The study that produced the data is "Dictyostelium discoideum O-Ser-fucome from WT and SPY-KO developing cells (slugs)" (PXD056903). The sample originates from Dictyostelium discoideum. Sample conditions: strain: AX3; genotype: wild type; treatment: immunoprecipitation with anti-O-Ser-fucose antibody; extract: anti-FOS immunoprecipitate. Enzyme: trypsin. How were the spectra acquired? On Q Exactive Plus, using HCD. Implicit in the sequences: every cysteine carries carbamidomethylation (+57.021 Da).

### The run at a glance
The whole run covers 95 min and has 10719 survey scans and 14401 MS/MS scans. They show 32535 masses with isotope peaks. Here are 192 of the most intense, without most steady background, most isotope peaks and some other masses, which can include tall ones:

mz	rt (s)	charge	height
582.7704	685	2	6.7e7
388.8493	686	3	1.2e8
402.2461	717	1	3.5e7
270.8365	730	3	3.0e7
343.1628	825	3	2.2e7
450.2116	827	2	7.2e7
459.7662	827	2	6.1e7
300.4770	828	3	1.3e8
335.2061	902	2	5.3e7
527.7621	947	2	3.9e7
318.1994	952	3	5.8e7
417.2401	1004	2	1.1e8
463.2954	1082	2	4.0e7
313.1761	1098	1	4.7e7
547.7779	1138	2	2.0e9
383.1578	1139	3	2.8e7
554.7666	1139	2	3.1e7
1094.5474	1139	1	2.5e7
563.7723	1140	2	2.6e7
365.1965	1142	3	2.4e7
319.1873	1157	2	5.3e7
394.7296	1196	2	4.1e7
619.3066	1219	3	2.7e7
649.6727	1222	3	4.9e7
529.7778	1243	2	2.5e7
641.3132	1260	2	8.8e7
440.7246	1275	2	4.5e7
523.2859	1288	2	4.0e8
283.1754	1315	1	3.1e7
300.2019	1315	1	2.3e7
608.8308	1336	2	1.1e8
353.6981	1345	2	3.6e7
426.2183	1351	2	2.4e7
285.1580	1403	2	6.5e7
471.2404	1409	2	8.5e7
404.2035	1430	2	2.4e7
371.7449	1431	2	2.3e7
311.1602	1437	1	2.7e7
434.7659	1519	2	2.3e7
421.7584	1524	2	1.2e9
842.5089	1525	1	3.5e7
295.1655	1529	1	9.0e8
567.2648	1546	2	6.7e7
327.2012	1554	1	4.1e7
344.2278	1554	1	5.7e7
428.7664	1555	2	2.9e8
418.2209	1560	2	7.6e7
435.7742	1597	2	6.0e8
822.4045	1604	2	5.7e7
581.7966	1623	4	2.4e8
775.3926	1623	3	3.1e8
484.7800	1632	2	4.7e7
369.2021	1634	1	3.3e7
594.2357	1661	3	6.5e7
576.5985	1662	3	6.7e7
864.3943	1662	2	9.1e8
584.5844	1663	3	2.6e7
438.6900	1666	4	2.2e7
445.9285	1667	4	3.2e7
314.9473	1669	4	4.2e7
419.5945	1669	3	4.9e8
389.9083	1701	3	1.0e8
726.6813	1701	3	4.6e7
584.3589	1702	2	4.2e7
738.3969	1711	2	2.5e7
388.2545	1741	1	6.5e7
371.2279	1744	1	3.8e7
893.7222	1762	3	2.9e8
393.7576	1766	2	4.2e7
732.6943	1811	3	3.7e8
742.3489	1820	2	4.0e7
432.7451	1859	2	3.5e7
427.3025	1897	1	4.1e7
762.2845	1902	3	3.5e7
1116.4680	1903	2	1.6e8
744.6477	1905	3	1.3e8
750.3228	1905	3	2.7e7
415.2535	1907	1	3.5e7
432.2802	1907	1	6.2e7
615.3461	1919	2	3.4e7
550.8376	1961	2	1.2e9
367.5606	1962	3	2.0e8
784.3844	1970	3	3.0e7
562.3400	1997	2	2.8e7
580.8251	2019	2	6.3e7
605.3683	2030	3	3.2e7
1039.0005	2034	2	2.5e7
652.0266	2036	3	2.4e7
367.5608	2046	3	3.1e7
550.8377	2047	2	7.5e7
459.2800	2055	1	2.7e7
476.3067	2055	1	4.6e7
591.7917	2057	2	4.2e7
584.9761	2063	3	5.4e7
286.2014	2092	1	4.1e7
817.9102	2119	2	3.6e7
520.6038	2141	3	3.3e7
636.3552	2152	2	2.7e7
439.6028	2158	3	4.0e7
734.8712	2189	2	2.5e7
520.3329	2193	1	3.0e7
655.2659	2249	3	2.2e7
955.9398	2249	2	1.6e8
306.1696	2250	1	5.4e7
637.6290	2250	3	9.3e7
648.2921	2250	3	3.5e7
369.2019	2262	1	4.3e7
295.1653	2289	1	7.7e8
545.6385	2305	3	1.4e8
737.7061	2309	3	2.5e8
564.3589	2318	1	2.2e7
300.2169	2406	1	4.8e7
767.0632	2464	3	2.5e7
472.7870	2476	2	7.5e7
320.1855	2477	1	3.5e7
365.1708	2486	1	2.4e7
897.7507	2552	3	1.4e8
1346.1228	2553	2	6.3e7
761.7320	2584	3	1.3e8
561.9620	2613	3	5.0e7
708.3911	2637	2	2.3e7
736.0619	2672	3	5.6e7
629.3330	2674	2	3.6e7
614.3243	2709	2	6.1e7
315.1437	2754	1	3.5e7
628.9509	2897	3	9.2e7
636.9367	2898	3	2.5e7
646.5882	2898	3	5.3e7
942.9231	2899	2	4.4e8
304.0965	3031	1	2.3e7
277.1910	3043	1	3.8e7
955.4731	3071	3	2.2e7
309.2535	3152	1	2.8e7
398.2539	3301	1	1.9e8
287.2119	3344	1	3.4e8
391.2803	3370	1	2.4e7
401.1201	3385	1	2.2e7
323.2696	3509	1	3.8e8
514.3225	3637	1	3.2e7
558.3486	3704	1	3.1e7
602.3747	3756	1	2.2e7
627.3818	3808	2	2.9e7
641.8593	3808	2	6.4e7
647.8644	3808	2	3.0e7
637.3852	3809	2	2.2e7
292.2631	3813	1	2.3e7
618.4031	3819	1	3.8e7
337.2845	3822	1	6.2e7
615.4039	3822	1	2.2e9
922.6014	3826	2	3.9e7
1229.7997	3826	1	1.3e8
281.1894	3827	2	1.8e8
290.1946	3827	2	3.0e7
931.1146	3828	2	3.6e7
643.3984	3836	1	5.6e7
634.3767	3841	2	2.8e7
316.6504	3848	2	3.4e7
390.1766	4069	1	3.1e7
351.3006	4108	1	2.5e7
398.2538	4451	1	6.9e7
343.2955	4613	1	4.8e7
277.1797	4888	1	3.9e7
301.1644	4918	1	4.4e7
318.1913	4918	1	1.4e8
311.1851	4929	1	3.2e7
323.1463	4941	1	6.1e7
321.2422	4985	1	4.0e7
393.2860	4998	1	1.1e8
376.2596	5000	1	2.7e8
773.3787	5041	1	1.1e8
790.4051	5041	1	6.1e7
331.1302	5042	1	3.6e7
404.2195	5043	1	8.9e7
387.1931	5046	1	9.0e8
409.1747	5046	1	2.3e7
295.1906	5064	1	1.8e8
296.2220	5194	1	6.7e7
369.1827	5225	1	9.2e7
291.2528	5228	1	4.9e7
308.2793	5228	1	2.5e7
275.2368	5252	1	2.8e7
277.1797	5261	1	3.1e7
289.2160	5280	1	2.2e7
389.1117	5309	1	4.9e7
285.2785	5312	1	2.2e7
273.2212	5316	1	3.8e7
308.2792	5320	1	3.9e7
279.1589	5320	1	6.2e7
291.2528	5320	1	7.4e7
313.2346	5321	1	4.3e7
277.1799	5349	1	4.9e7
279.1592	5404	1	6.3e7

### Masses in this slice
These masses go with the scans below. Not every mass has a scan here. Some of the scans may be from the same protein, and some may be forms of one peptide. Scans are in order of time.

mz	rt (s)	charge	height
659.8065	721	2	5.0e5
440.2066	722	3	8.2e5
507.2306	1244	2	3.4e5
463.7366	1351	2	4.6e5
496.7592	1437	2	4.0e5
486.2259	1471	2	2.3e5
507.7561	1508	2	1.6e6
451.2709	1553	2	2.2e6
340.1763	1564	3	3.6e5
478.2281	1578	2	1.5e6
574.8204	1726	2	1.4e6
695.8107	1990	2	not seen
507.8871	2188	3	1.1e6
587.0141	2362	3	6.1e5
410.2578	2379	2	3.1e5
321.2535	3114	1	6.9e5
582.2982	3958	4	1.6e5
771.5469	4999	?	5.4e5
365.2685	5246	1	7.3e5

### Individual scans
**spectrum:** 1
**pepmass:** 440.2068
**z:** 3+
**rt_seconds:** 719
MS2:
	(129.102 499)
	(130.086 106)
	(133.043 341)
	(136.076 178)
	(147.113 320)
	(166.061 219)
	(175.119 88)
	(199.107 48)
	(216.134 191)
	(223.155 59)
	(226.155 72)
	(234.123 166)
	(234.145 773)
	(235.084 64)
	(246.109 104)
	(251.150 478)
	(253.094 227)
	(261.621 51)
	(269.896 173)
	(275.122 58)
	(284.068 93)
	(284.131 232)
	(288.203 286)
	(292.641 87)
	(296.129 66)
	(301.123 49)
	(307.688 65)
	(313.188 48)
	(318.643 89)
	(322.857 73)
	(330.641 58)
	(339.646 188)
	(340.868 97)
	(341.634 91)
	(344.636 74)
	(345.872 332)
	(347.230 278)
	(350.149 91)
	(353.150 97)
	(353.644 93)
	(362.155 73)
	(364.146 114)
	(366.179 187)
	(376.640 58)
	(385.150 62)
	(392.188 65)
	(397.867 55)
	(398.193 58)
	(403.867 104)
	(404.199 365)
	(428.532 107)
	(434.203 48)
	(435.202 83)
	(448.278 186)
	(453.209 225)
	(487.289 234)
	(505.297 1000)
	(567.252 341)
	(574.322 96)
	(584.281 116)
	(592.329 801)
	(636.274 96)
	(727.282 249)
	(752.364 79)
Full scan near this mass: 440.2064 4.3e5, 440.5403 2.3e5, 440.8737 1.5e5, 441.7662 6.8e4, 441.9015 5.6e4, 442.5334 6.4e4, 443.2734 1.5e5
Putative peptide: IHDSNCSGTLSK
Probability correct: 99%
Source protein: Calcium-binding protein P (cbpP, P35085)
Fragment matches:
y1-H2O: 129.102
y1-NH3: 130.086
immonium C(cam): 133.043
y1: 147.113
y2-H2O: 216.134
a2: 223.155
y2: 234.145
SGT internal: 246.109
b2: 251.150
HD internal: 253.094
b5-H2O++: 275.122
b5++: 284.131
y3: 347.230
b6++: 364.146
b3: 366.179
precursor-H2O+++: 434.203
b4-H2O: 435.202
y4: 448.278
b4: 453.209
y5-H2O: 487.289
y5: 505.297
b5: 567.252
y6-H2O: 574.322
y6: 592.329
b6: 727.282
y7: 752.364

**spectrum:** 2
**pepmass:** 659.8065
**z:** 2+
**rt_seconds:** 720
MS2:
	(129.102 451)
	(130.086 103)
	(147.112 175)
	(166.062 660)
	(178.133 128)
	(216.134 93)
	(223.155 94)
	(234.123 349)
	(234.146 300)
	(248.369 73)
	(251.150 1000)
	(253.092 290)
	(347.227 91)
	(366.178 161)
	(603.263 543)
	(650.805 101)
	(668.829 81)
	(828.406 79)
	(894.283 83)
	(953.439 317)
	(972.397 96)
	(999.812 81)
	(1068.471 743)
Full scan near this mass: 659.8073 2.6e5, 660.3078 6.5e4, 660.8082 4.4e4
Same neutral mass as scan 1, at another charge and at about the same time. The peaks in common include scan 1's b2, b3, y1, y2 and y3.
Putative peptide: IHDSNCSGTLSK
Probability correct: 99%
Source protein: Calcium-binding protein P (cbpP, P35085)
Fragment matches:
y1-H2O: 129.102
y1-NH3: 130.086
y1: 147.112
y2-H2O: 216.134
a2: 223.155
y2: 234.146
b2: 251.150
HD internal: 253.092
y3: 347.227
b3: 366.178
y11++: 603.263
precursor-H2O++: 650.805
y9: 953.439
b9: 972.397
y10: 1068.471

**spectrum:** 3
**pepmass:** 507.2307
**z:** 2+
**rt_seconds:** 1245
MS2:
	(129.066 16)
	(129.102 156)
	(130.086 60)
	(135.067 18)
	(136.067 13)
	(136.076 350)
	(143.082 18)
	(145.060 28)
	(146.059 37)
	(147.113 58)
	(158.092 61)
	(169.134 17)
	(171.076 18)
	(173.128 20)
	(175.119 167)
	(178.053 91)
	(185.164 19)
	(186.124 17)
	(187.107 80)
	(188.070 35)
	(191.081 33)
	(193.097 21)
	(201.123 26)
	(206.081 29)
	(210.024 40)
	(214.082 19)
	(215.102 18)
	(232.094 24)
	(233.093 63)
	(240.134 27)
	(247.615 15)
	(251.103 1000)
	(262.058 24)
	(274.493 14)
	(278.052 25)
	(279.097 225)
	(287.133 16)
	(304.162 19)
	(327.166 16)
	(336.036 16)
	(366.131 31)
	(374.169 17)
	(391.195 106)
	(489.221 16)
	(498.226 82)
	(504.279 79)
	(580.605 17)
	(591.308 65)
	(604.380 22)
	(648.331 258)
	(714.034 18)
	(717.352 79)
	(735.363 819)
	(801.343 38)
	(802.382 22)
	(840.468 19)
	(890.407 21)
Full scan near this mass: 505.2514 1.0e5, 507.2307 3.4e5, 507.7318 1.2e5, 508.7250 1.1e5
Putative peptide: DYSGSLSER
Probability correct: 99%
Source protein: Calcium-binding protein P (cbpP, P35085)
Fragment matches:
immonium Y: 136.076
SG internal: 145.060
y1-NH3: 158.092
SL-CO internal: 173.128
y1: 175.119
SL internal: 201.123
SGS-H2O internal: 214.082
SGS internal: 232.094
a2: 251.103
b2: 279.097
y2-NH3: 287.133
y2: 304.162
b3: 366.131
y3-NH3: 374.169
y3: 391.195
precursor-H2O++: 498.226
y4: 504.279
y5: 591.308
y6: 648.331
y7-H2O: 717.352
y7: 735.363

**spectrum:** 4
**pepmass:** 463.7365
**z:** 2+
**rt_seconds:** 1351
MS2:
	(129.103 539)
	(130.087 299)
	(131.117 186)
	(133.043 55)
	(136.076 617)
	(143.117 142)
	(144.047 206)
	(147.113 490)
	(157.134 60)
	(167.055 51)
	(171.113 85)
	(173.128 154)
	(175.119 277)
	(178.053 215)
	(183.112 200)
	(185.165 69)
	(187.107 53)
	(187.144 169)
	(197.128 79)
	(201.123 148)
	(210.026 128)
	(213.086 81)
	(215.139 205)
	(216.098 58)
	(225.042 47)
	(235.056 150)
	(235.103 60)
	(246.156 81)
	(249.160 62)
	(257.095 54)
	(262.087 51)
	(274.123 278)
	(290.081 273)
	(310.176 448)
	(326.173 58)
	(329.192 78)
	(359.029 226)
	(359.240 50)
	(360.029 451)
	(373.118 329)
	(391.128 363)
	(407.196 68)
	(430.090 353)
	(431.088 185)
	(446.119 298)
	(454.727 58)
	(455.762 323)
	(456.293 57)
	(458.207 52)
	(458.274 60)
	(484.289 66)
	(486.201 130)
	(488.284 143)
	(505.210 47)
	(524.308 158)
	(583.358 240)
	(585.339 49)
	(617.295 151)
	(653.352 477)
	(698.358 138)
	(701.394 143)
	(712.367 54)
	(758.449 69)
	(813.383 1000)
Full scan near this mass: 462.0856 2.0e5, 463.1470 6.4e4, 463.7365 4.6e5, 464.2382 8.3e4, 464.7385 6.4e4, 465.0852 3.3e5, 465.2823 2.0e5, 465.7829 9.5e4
Putative peptide: ICETIYK
Probability correct: 99%
Source protein: Fucosyltransferase (fut11, Q55FA8)
Fragment matches:
y1-H2O: 129.103
y1-NH3: 130.087
immonium C(cam): 133.043
immonium Y: 136.076
y1: 147.113
b2: 274.123
y2: 310.176
CET-H2O internal: 373.118
CET internal: 391.128
y6++: 407.196
precursor-H2O++: 454.727
b4-H2O: 486.201
y4: 524.308
b5: 617.295
y5: 653.352
y6: 813.383

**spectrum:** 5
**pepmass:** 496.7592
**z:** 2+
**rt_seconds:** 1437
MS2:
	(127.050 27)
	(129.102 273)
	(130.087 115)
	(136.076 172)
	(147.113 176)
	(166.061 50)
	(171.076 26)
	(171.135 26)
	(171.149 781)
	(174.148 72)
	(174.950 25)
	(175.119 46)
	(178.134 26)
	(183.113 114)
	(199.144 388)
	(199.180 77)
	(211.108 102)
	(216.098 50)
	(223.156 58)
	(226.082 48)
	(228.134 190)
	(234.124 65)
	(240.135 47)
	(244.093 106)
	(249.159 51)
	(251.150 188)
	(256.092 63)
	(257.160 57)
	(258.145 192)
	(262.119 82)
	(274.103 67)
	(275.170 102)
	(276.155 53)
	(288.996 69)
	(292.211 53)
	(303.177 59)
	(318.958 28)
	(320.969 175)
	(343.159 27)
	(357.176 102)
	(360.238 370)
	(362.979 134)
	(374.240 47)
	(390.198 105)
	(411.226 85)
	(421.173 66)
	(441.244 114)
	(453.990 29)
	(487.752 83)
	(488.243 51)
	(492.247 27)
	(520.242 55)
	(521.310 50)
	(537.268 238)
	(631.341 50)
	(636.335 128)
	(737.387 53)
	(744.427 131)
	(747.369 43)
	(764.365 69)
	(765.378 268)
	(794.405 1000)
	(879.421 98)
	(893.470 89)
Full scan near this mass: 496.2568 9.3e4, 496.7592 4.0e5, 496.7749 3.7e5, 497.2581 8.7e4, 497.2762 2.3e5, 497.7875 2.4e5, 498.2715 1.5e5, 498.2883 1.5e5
Putative peptide: LNEVFNEK
Probability correct: 90%
Source protein: Fucosyltransferase (fut11, Q55FA8)
Fragment matches:
y1-H2O: 129.102
y1-NH3: 130.087
y1: 147.113
b2-NH3: 211.108
b2: 228.134
y2-H2O: 258.145
y2: 276.155
NEV internal: 343.159
b3: 357.176
y3: 390.198
precursor-H2O++: 487.752
precursor-NH3++: 488.243
y4-NH3: 520.242
y4: 537.268
y5: 636.335
y6-H2O: 747.369
y6: 765.378
y7: 879.421

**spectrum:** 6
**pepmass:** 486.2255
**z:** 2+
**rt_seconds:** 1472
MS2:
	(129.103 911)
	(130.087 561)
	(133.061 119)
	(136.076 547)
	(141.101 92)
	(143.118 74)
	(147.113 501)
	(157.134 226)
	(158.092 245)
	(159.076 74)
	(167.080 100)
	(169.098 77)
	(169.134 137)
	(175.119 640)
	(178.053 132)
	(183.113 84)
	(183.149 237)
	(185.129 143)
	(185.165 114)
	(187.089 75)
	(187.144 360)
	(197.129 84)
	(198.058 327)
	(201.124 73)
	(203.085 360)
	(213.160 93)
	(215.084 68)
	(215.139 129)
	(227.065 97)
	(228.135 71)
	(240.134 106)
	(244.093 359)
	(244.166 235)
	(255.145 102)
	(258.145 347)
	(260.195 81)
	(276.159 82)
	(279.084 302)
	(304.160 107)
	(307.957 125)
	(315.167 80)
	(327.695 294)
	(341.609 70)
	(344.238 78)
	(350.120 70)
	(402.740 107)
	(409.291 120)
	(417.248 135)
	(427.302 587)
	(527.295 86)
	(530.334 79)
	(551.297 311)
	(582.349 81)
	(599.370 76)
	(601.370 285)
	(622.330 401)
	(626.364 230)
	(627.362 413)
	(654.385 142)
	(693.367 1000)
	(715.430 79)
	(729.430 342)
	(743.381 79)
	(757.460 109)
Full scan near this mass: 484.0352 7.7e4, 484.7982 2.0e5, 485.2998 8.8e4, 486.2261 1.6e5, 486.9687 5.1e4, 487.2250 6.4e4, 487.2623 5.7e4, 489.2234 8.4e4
Putative peptide: M(+15.99)MAASAAFR
Probability correct: 60%
Lower-ranked matches: MM(+15.99)AASAAFR 35%
Positional isomers that this scan does not fully resolve.
Source protein: Calcium-binding protein P (cbpP, P35085)
Fragment matches (top candidate):
y1-NH3: 158.092
y1: 175.119
b2-CH4SO: 215.084
b2: 279.084
b3: 350.120
y5: 551.297
y6: 622.330
y7: 693.367

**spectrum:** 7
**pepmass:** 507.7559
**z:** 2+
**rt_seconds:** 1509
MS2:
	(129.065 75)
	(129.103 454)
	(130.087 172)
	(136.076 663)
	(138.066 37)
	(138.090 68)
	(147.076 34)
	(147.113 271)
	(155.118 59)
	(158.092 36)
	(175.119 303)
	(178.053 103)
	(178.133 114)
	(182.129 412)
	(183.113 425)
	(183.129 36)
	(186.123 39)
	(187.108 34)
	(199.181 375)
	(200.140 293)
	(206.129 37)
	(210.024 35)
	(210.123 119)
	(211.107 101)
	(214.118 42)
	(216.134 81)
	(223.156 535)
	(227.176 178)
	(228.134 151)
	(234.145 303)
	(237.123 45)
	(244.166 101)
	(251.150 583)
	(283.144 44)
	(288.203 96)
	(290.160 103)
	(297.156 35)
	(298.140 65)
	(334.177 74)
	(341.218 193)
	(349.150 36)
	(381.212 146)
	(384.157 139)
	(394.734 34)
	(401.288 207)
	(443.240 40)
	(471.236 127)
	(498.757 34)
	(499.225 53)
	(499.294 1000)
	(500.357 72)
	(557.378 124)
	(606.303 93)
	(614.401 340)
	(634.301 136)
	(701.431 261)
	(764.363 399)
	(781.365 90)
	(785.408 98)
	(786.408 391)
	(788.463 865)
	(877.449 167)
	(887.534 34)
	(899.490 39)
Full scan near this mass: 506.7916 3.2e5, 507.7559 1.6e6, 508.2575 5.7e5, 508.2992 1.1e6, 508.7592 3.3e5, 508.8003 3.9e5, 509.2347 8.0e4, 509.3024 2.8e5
Putative peptide: HLGYYFSK
Probability correct: 99%
Source protein: Calcium-binding protein P (cbpP, P35085)
Fragment matches:
y1-H2O: 129.103
y1-NH3: 130.087
immonium Y: 136.076
y1: 147.113
y2-H2O: 216.134
a2: 223.156
y2: 234.145
b2: 251.150
b3-H2O: 290.160
LGY internal: 334.177
y3: 381.212
GYY internal: 384.157
a4: 443.240
b4: 471.236
precursor-H2O++: 498.757
a5: 606.303
b5: 634.301
y6: 764.363
b6: 781.365
y7: 877.449

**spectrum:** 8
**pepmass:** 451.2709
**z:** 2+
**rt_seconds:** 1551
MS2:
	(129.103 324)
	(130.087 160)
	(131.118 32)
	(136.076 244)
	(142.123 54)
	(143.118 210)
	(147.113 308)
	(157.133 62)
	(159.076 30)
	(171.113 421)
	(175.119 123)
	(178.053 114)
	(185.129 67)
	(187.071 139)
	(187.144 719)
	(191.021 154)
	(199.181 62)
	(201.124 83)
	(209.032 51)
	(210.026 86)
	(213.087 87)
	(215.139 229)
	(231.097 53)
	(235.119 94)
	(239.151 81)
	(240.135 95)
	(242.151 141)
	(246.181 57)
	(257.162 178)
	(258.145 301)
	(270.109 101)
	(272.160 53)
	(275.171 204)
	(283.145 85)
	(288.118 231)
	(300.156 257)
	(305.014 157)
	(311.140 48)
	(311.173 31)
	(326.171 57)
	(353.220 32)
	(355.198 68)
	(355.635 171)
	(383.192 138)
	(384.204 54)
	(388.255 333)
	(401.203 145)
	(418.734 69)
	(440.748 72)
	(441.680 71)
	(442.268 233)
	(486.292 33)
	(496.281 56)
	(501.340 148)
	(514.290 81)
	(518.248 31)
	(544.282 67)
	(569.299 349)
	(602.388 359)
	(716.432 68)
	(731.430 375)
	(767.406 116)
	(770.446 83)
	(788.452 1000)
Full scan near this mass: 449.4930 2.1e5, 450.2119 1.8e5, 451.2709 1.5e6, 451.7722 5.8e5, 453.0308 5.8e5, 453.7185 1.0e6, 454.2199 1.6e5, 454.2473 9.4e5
Putative peptide: LGETILQK
Probability correct: 99%
Source protein: Succinate--CoA ligase [ADP/GDP-forming] subunit alpha, mitochondrial (scsA, P36967)
Fragment matches:
y1-H2O: 129.103
y1-NH3: 130.087
a2: 143.118
y1: 147.113
GE-CO internal: 159.076
b2: 171.113
GE internal: 187.071
TI-CO internal: 187.144
ET-H2O internal: 213.087
TI internal: 215.139
ET internal: 231.097
LQ internal: 242.151
y2-H2O: 257.162
y2-NH3: 258.145
GET-H2O internal: 270.109
a3: 272.160
y2: 275.171
GET internal: 288.118
b3: 300.156
b4-H2O: 383.192
y3: 388.255
b4: 401.203
precursor-H2O++: 442.268
a5: 486.292
b5-H2O: 496.281
y4: 501.340
b5: 514.290
y5: 602.388
y6: 731.430
y7-H2O: 770.446
y7: 788.452

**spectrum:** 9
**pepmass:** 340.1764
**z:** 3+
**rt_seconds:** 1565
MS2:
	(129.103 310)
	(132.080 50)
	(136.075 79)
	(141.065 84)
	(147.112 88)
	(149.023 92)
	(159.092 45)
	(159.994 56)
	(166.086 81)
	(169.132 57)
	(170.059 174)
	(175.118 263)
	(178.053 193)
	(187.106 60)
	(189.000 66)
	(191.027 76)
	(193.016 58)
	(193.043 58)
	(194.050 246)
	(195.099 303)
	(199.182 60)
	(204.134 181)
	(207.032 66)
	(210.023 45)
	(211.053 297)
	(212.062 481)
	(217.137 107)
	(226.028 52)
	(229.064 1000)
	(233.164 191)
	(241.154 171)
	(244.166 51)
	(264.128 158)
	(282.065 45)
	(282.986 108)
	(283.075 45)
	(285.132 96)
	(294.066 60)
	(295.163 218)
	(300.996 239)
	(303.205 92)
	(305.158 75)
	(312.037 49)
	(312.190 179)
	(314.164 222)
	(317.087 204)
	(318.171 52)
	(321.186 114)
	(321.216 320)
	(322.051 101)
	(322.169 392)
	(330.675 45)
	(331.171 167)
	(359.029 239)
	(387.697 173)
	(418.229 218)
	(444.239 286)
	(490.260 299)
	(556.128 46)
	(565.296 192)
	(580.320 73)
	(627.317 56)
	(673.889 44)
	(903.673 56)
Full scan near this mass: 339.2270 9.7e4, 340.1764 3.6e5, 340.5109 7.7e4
Putative peptide: MLFHSIDR
Probability correct: 99%
Source protein: Calcium-binding protein P (cbpP, P35085)
Fragment matches:
y1: 175.118
a2: 217.137
y5-H2O++: 305.158
y5++: 314.164
y6++: 387.697
y7++: 444.239
y4: 490.260
y5: 627.317

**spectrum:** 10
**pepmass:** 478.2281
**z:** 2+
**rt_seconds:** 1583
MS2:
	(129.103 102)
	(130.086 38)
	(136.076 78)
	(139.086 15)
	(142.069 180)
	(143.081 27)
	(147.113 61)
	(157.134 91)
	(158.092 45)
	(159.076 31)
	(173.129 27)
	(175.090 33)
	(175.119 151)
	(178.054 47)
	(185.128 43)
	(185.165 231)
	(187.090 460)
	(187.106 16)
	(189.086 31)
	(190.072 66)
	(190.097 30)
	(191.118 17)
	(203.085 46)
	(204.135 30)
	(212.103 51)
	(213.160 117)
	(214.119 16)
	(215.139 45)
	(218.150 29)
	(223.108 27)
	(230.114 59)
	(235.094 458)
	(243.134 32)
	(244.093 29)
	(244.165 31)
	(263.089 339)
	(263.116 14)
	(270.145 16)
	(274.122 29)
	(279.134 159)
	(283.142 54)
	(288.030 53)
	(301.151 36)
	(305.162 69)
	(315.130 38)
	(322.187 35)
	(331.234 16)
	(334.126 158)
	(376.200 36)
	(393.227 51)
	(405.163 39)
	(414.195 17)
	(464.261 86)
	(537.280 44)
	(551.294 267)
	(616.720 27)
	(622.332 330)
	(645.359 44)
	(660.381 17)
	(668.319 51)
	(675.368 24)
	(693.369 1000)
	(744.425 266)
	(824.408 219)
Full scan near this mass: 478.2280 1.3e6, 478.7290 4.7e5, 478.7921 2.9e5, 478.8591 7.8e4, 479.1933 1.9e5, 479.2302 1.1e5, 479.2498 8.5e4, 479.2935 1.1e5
Putative peptide: MMAASAAFR
Probability correct: 99%
Source protein: Calcium-binding protein P (cbpP, P35085)
Fragment matches:
AA internal: 143.081
y1-NH3: 158.092
AS internal: 159.076
MA-CO internal: 175.090
y1: 175.119
MA internal: 203.085
AAS-H2O internal: 212.103
AAS internal: 230.114
a2: 235.094
b2: 263.089
MAA internal: 274.122
AASA internal: 301.151
y2-NH3: 305.162
y2: 322.187
b3: 334.126
y3-NH3: 376.200
y3: 393.227
b4: 405.163
y4: 464.261
y5: 551.294
y6: 622.332
y7: 693.369
y8: 824.408

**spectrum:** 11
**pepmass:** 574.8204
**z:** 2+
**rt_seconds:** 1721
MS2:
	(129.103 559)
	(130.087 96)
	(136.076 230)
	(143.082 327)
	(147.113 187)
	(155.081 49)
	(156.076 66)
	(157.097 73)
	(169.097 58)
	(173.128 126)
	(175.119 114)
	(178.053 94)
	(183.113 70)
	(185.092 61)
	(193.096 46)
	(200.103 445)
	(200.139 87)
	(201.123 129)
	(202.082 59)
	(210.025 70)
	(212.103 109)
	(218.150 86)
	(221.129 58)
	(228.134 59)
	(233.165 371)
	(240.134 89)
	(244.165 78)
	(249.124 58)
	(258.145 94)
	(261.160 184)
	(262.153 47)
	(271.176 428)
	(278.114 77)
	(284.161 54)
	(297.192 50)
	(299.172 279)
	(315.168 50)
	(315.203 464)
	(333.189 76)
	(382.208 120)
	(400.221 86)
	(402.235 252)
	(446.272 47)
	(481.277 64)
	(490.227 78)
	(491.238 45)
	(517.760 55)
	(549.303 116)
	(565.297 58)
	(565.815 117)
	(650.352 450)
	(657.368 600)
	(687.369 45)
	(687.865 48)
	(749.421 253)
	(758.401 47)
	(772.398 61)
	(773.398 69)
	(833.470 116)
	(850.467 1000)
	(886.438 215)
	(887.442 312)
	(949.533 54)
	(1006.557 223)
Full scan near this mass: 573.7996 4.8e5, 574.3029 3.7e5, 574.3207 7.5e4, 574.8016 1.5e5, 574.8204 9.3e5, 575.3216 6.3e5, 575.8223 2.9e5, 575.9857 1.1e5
Putative peptide: AAGVTVTFSPAK
Probability correct: 99%
Source protein: Succinate--CoA ligase [ADP/GDP-forming] subunit alpha, mitochondrial (scsA, P36967)
Fragment matches:
y1-H2O: 129.103
y1-NH3: 130.087
b2: 143.082
y1: 147.113
GV internal: 157.097
PA internal: 169.097
SP internal: 185.092
b3: 200.103
y2-H2O: 200.139
y2-NH3: 201.123
y2: 218.150
TF-CO internal: 221.129
AGV internal: 228.134
GVT-H2O internal: 240.134
TF internal: 249.124
GVT internal: 258.145
a4: 271.176
y3-H2O: 297.192
b4: 299.172
y3: 315.203
b5-H2O: 382.208
b5: 400.221
y4: 402.235
b6-H2O: 481.277
y5: 549.303
precursor-H2O++: 565.815
y6: 650.352
y7: 749.421
y8: 850.467
y9: 949.533
y10: 1006.557
Further peaks fit a co-eluting peptide: LFNDPNIASR [z=2] - y1 175.119, b2 261.160, y2 262.153, y3 333.189, y4 446.272, b4 490.227, y6 657.368, y7 772.398, y8 886.438

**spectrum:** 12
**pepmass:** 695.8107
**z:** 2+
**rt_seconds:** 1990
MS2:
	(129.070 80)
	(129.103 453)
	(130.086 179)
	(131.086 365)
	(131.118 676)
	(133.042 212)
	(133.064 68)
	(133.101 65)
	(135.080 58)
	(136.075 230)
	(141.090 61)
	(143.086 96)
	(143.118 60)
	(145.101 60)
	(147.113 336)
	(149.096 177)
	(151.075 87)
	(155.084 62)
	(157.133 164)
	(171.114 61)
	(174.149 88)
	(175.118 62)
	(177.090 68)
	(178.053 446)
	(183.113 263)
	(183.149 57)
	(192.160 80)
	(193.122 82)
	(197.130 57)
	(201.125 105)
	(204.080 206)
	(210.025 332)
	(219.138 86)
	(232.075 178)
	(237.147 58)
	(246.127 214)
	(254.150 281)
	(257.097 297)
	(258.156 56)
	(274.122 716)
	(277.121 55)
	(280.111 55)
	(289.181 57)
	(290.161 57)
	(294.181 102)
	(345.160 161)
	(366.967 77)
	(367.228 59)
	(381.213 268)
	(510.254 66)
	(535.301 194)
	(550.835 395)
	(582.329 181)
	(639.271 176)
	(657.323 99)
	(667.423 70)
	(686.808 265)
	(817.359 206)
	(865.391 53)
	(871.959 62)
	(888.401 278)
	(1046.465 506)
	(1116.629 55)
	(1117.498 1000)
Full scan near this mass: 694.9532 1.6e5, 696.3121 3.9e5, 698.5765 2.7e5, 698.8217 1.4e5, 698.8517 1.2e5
Putative peptide: LCAGTACFESFK
Probability correct: 99%
Source protein: Fucosyltransferase (fut11, Q55FA8)
Fragment matches:
y1-H2O: 129.103
y1-NH3: 130.086
immonium C(cam): 133.042
y1: 147.113
a2: 246.127
b2: 274.122
y2: 294.181
b3: 345.160
y3: 381.213
y4: 510.254
y11++: 639.271
y5: 657.323
precursor-H2O++: 686.808
y6: 817.359
y7: 888.401
y9: 1046.465
y10: 1117.498

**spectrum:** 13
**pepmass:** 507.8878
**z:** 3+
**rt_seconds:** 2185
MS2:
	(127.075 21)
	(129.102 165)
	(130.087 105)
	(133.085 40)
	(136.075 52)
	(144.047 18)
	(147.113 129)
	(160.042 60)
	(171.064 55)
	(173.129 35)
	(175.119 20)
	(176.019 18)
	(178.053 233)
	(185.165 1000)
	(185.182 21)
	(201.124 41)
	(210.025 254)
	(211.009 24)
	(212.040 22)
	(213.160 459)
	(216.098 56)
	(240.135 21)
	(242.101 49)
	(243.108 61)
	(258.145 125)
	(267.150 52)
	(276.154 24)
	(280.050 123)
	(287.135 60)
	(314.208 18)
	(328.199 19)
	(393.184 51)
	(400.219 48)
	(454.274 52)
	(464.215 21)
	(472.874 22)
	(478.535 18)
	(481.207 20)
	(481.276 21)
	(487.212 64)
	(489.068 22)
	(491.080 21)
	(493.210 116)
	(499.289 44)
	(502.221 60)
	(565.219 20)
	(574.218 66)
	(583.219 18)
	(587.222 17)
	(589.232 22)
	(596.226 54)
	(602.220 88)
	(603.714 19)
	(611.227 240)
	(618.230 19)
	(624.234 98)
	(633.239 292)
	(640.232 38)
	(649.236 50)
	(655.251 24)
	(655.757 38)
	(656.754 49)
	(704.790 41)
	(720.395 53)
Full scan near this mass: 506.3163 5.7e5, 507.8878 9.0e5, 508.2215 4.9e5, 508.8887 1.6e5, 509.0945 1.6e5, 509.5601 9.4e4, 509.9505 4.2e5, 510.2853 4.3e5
Putative peptide: unassigned

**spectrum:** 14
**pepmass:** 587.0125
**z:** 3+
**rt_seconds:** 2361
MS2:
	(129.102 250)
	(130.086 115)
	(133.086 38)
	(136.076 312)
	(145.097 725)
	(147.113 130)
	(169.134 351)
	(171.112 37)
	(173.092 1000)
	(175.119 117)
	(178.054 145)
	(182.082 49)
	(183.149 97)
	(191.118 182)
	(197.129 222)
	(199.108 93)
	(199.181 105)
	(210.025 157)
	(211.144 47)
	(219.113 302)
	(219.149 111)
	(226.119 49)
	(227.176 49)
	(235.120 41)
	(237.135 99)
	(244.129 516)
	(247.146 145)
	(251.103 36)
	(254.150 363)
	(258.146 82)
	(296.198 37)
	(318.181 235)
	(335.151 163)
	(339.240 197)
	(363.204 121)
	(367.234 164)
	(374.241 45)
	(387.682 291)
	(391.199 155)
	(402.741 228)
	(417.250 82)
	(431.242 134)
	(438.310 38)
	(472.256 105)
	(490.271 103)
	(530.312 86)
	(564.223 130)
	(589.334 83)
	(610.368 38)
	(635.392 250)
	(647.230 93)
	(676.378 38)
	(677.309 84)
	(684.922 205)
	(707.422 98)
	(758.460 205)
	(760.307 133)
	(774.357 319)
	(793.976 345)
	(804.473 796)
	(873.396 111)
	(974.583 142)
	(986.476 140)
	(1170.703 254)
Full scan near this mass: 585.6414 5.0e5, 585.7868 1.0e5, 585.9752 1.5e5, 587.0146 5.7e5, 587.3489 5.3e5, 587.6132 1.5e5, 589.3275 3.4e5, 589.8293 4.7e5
Putative peptide: TAAFVVPVGLPPHVVQK
Probability correct: 99%
Source protein: Calcium-binding protein P (cbpP, P35085)
Fragment matches:
y1-H2O: 129.102
y1-NH3: 130.086
a2: 145.097
y1: 147.113
VP-CO internal: 169.134
GL internal: 171.112
b2: 173.092
LP-CO internal: 183.149
AF-CO internal: 191.118
VP internal: 197.129
LP internal: 211.144
AF internal: 219.113
FV-CO internal: 219.149
b3-H2O: 226.119
PH internal: 235.120
HV internal: 237.135
b3: 244.129
FV internal: 247.146
PVG internal: 254.150
y2-NH3: 258.146
VVP internal: 296.198
AFV internal: 318.181
a4: 363.204
PVGL internal: 367.234
y3: 374.241
b4: 391.199
y7++: 402.741
AFVV internal: 417.250
PPHV internal: 431.242
b5-H2O: 472.256
b5: 490.271
PPHVV internal: 530.312
b6: 589.334
y5: 610.368
y12++: 635.392
y13++: 684.922
y6: 707.422
y14++: 758.460
y15++: 793.976
y7: 804.473
y9: 974.583
y11: 1170.703

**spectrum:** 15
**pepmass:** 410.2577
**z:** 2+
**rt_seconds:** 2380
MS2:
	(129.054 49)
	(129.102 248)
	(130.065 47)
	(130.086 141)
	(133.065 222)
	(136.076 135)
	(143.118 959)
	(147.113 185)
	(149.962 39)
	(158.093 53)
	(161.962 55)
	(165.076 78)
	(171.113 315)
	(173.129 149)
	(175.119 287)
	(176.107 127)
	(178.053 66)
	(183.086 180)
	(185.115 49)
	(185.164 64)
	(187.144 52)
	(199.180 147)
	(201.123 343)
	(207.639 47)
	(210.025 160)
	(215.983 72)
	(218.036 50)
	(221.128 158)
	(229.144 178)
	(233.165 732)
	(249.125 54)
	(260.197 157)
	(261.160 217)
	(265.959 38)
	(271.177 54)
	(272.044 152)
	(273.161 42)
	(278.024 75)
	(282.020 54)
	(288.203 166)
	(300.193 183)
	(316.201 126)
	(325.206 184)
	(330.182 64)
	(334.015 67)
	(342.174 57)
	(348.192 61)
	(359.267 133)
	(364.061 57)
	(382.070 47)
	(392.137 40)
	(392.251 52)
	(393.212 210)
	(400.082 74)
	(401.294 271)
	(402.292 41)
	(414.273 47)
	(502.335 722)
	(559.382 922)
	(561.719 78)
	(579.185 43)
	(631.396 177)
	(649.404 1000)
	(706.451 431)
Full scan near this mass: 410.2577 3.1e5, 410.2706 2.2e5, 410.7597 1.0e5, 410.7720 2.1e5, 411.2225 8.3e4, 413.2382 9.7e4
Putative peptide: GLFTIIR
Probability correct: 80%
Source protein: Uracil phosphoribosyltransferase (uprt, Q55GQ6), if the peptide is right
Fragment matches:
a2: 143.118
y1-NH3: 158.093
b2: 171.113
y1: 175.119
y2-NH3: 271.177
y2: 288.203
y5-H2O++: 316.201
y5++: 325.206
y4: 502.335
y5-H2O: 631.396
y5: 649.404

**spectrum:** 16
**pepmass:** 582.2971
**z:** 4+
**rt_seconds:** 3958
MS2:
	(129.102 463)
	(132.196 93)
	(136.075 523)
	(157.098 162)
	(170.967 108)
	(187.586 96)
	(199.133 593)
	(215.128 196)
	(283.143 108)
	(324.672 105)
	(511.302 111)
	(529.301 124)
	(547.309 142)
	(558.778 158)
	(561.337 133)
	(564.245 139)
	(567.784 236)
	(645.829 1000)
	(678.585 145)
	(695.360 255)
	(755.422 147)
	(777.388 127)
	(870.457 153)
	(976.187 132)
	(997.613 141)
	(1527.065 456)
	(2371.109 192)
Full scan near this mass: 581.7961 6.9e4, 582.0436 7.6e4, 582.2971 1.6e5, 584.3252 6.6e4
Putative peptide: none found

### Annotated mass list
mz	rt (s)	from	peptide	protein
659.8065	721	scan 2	IHDSNCSGTLSK	cbpP
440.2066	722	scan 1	IHDSNCSGTLSK	cbpP
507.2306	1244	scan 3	DYSGSLSER	cbpP
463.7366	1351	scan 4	ICETIYK	fut11
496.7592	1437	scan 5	LNEVFNEK	fut11
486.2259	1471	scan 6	M(+15.99)MAASAAFR (site uncertain)	cbpP
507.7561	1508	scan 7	HLGYYFSK	cbpP
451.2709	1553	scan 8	LGETILQK	scsA
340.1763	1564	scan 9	MLFHSIDR	cbpP
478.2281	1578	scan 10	MMAASAAFR	cbpP
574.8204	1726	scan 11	AAGVTVTFSPAK	scsA
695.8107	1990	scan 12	LCAGTACFESFK	fut11
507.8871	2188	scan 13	no label	-
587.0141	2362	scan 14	TAAFVVPVGLPPHVVQK	cbpP
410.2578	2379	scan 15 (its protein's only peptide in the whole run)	GLFTIIR (uncertain)	uprt, if the peptide is right (rests on one peptide)
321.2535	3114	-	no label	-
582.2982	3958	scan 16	no label	-
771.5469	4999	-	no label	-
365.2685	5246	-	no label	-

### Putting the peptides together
- Scans 1, 2, 3, 6, 7, 9, 10 and 14: 6 peptides of Calcium-binding protein P (cbpP, P35085). These scans cover residues 384-421, 430-437 and 442-458 of its 467 residues.
- Scans 4, 5 and 12: 3 peptides of Fucosyltransferase (fut11, Q55FA8). These scans cover residues 233-240, 534-540 and 646-657 of its 818 residues.
- Scans 8 and 11: 2 peptides of Succinate--CoA ligase [ADP/GDP-forming] subunit alpha, mitochondrial (scsA, P36967). These scans cover residues 289-308 of its 315 residues.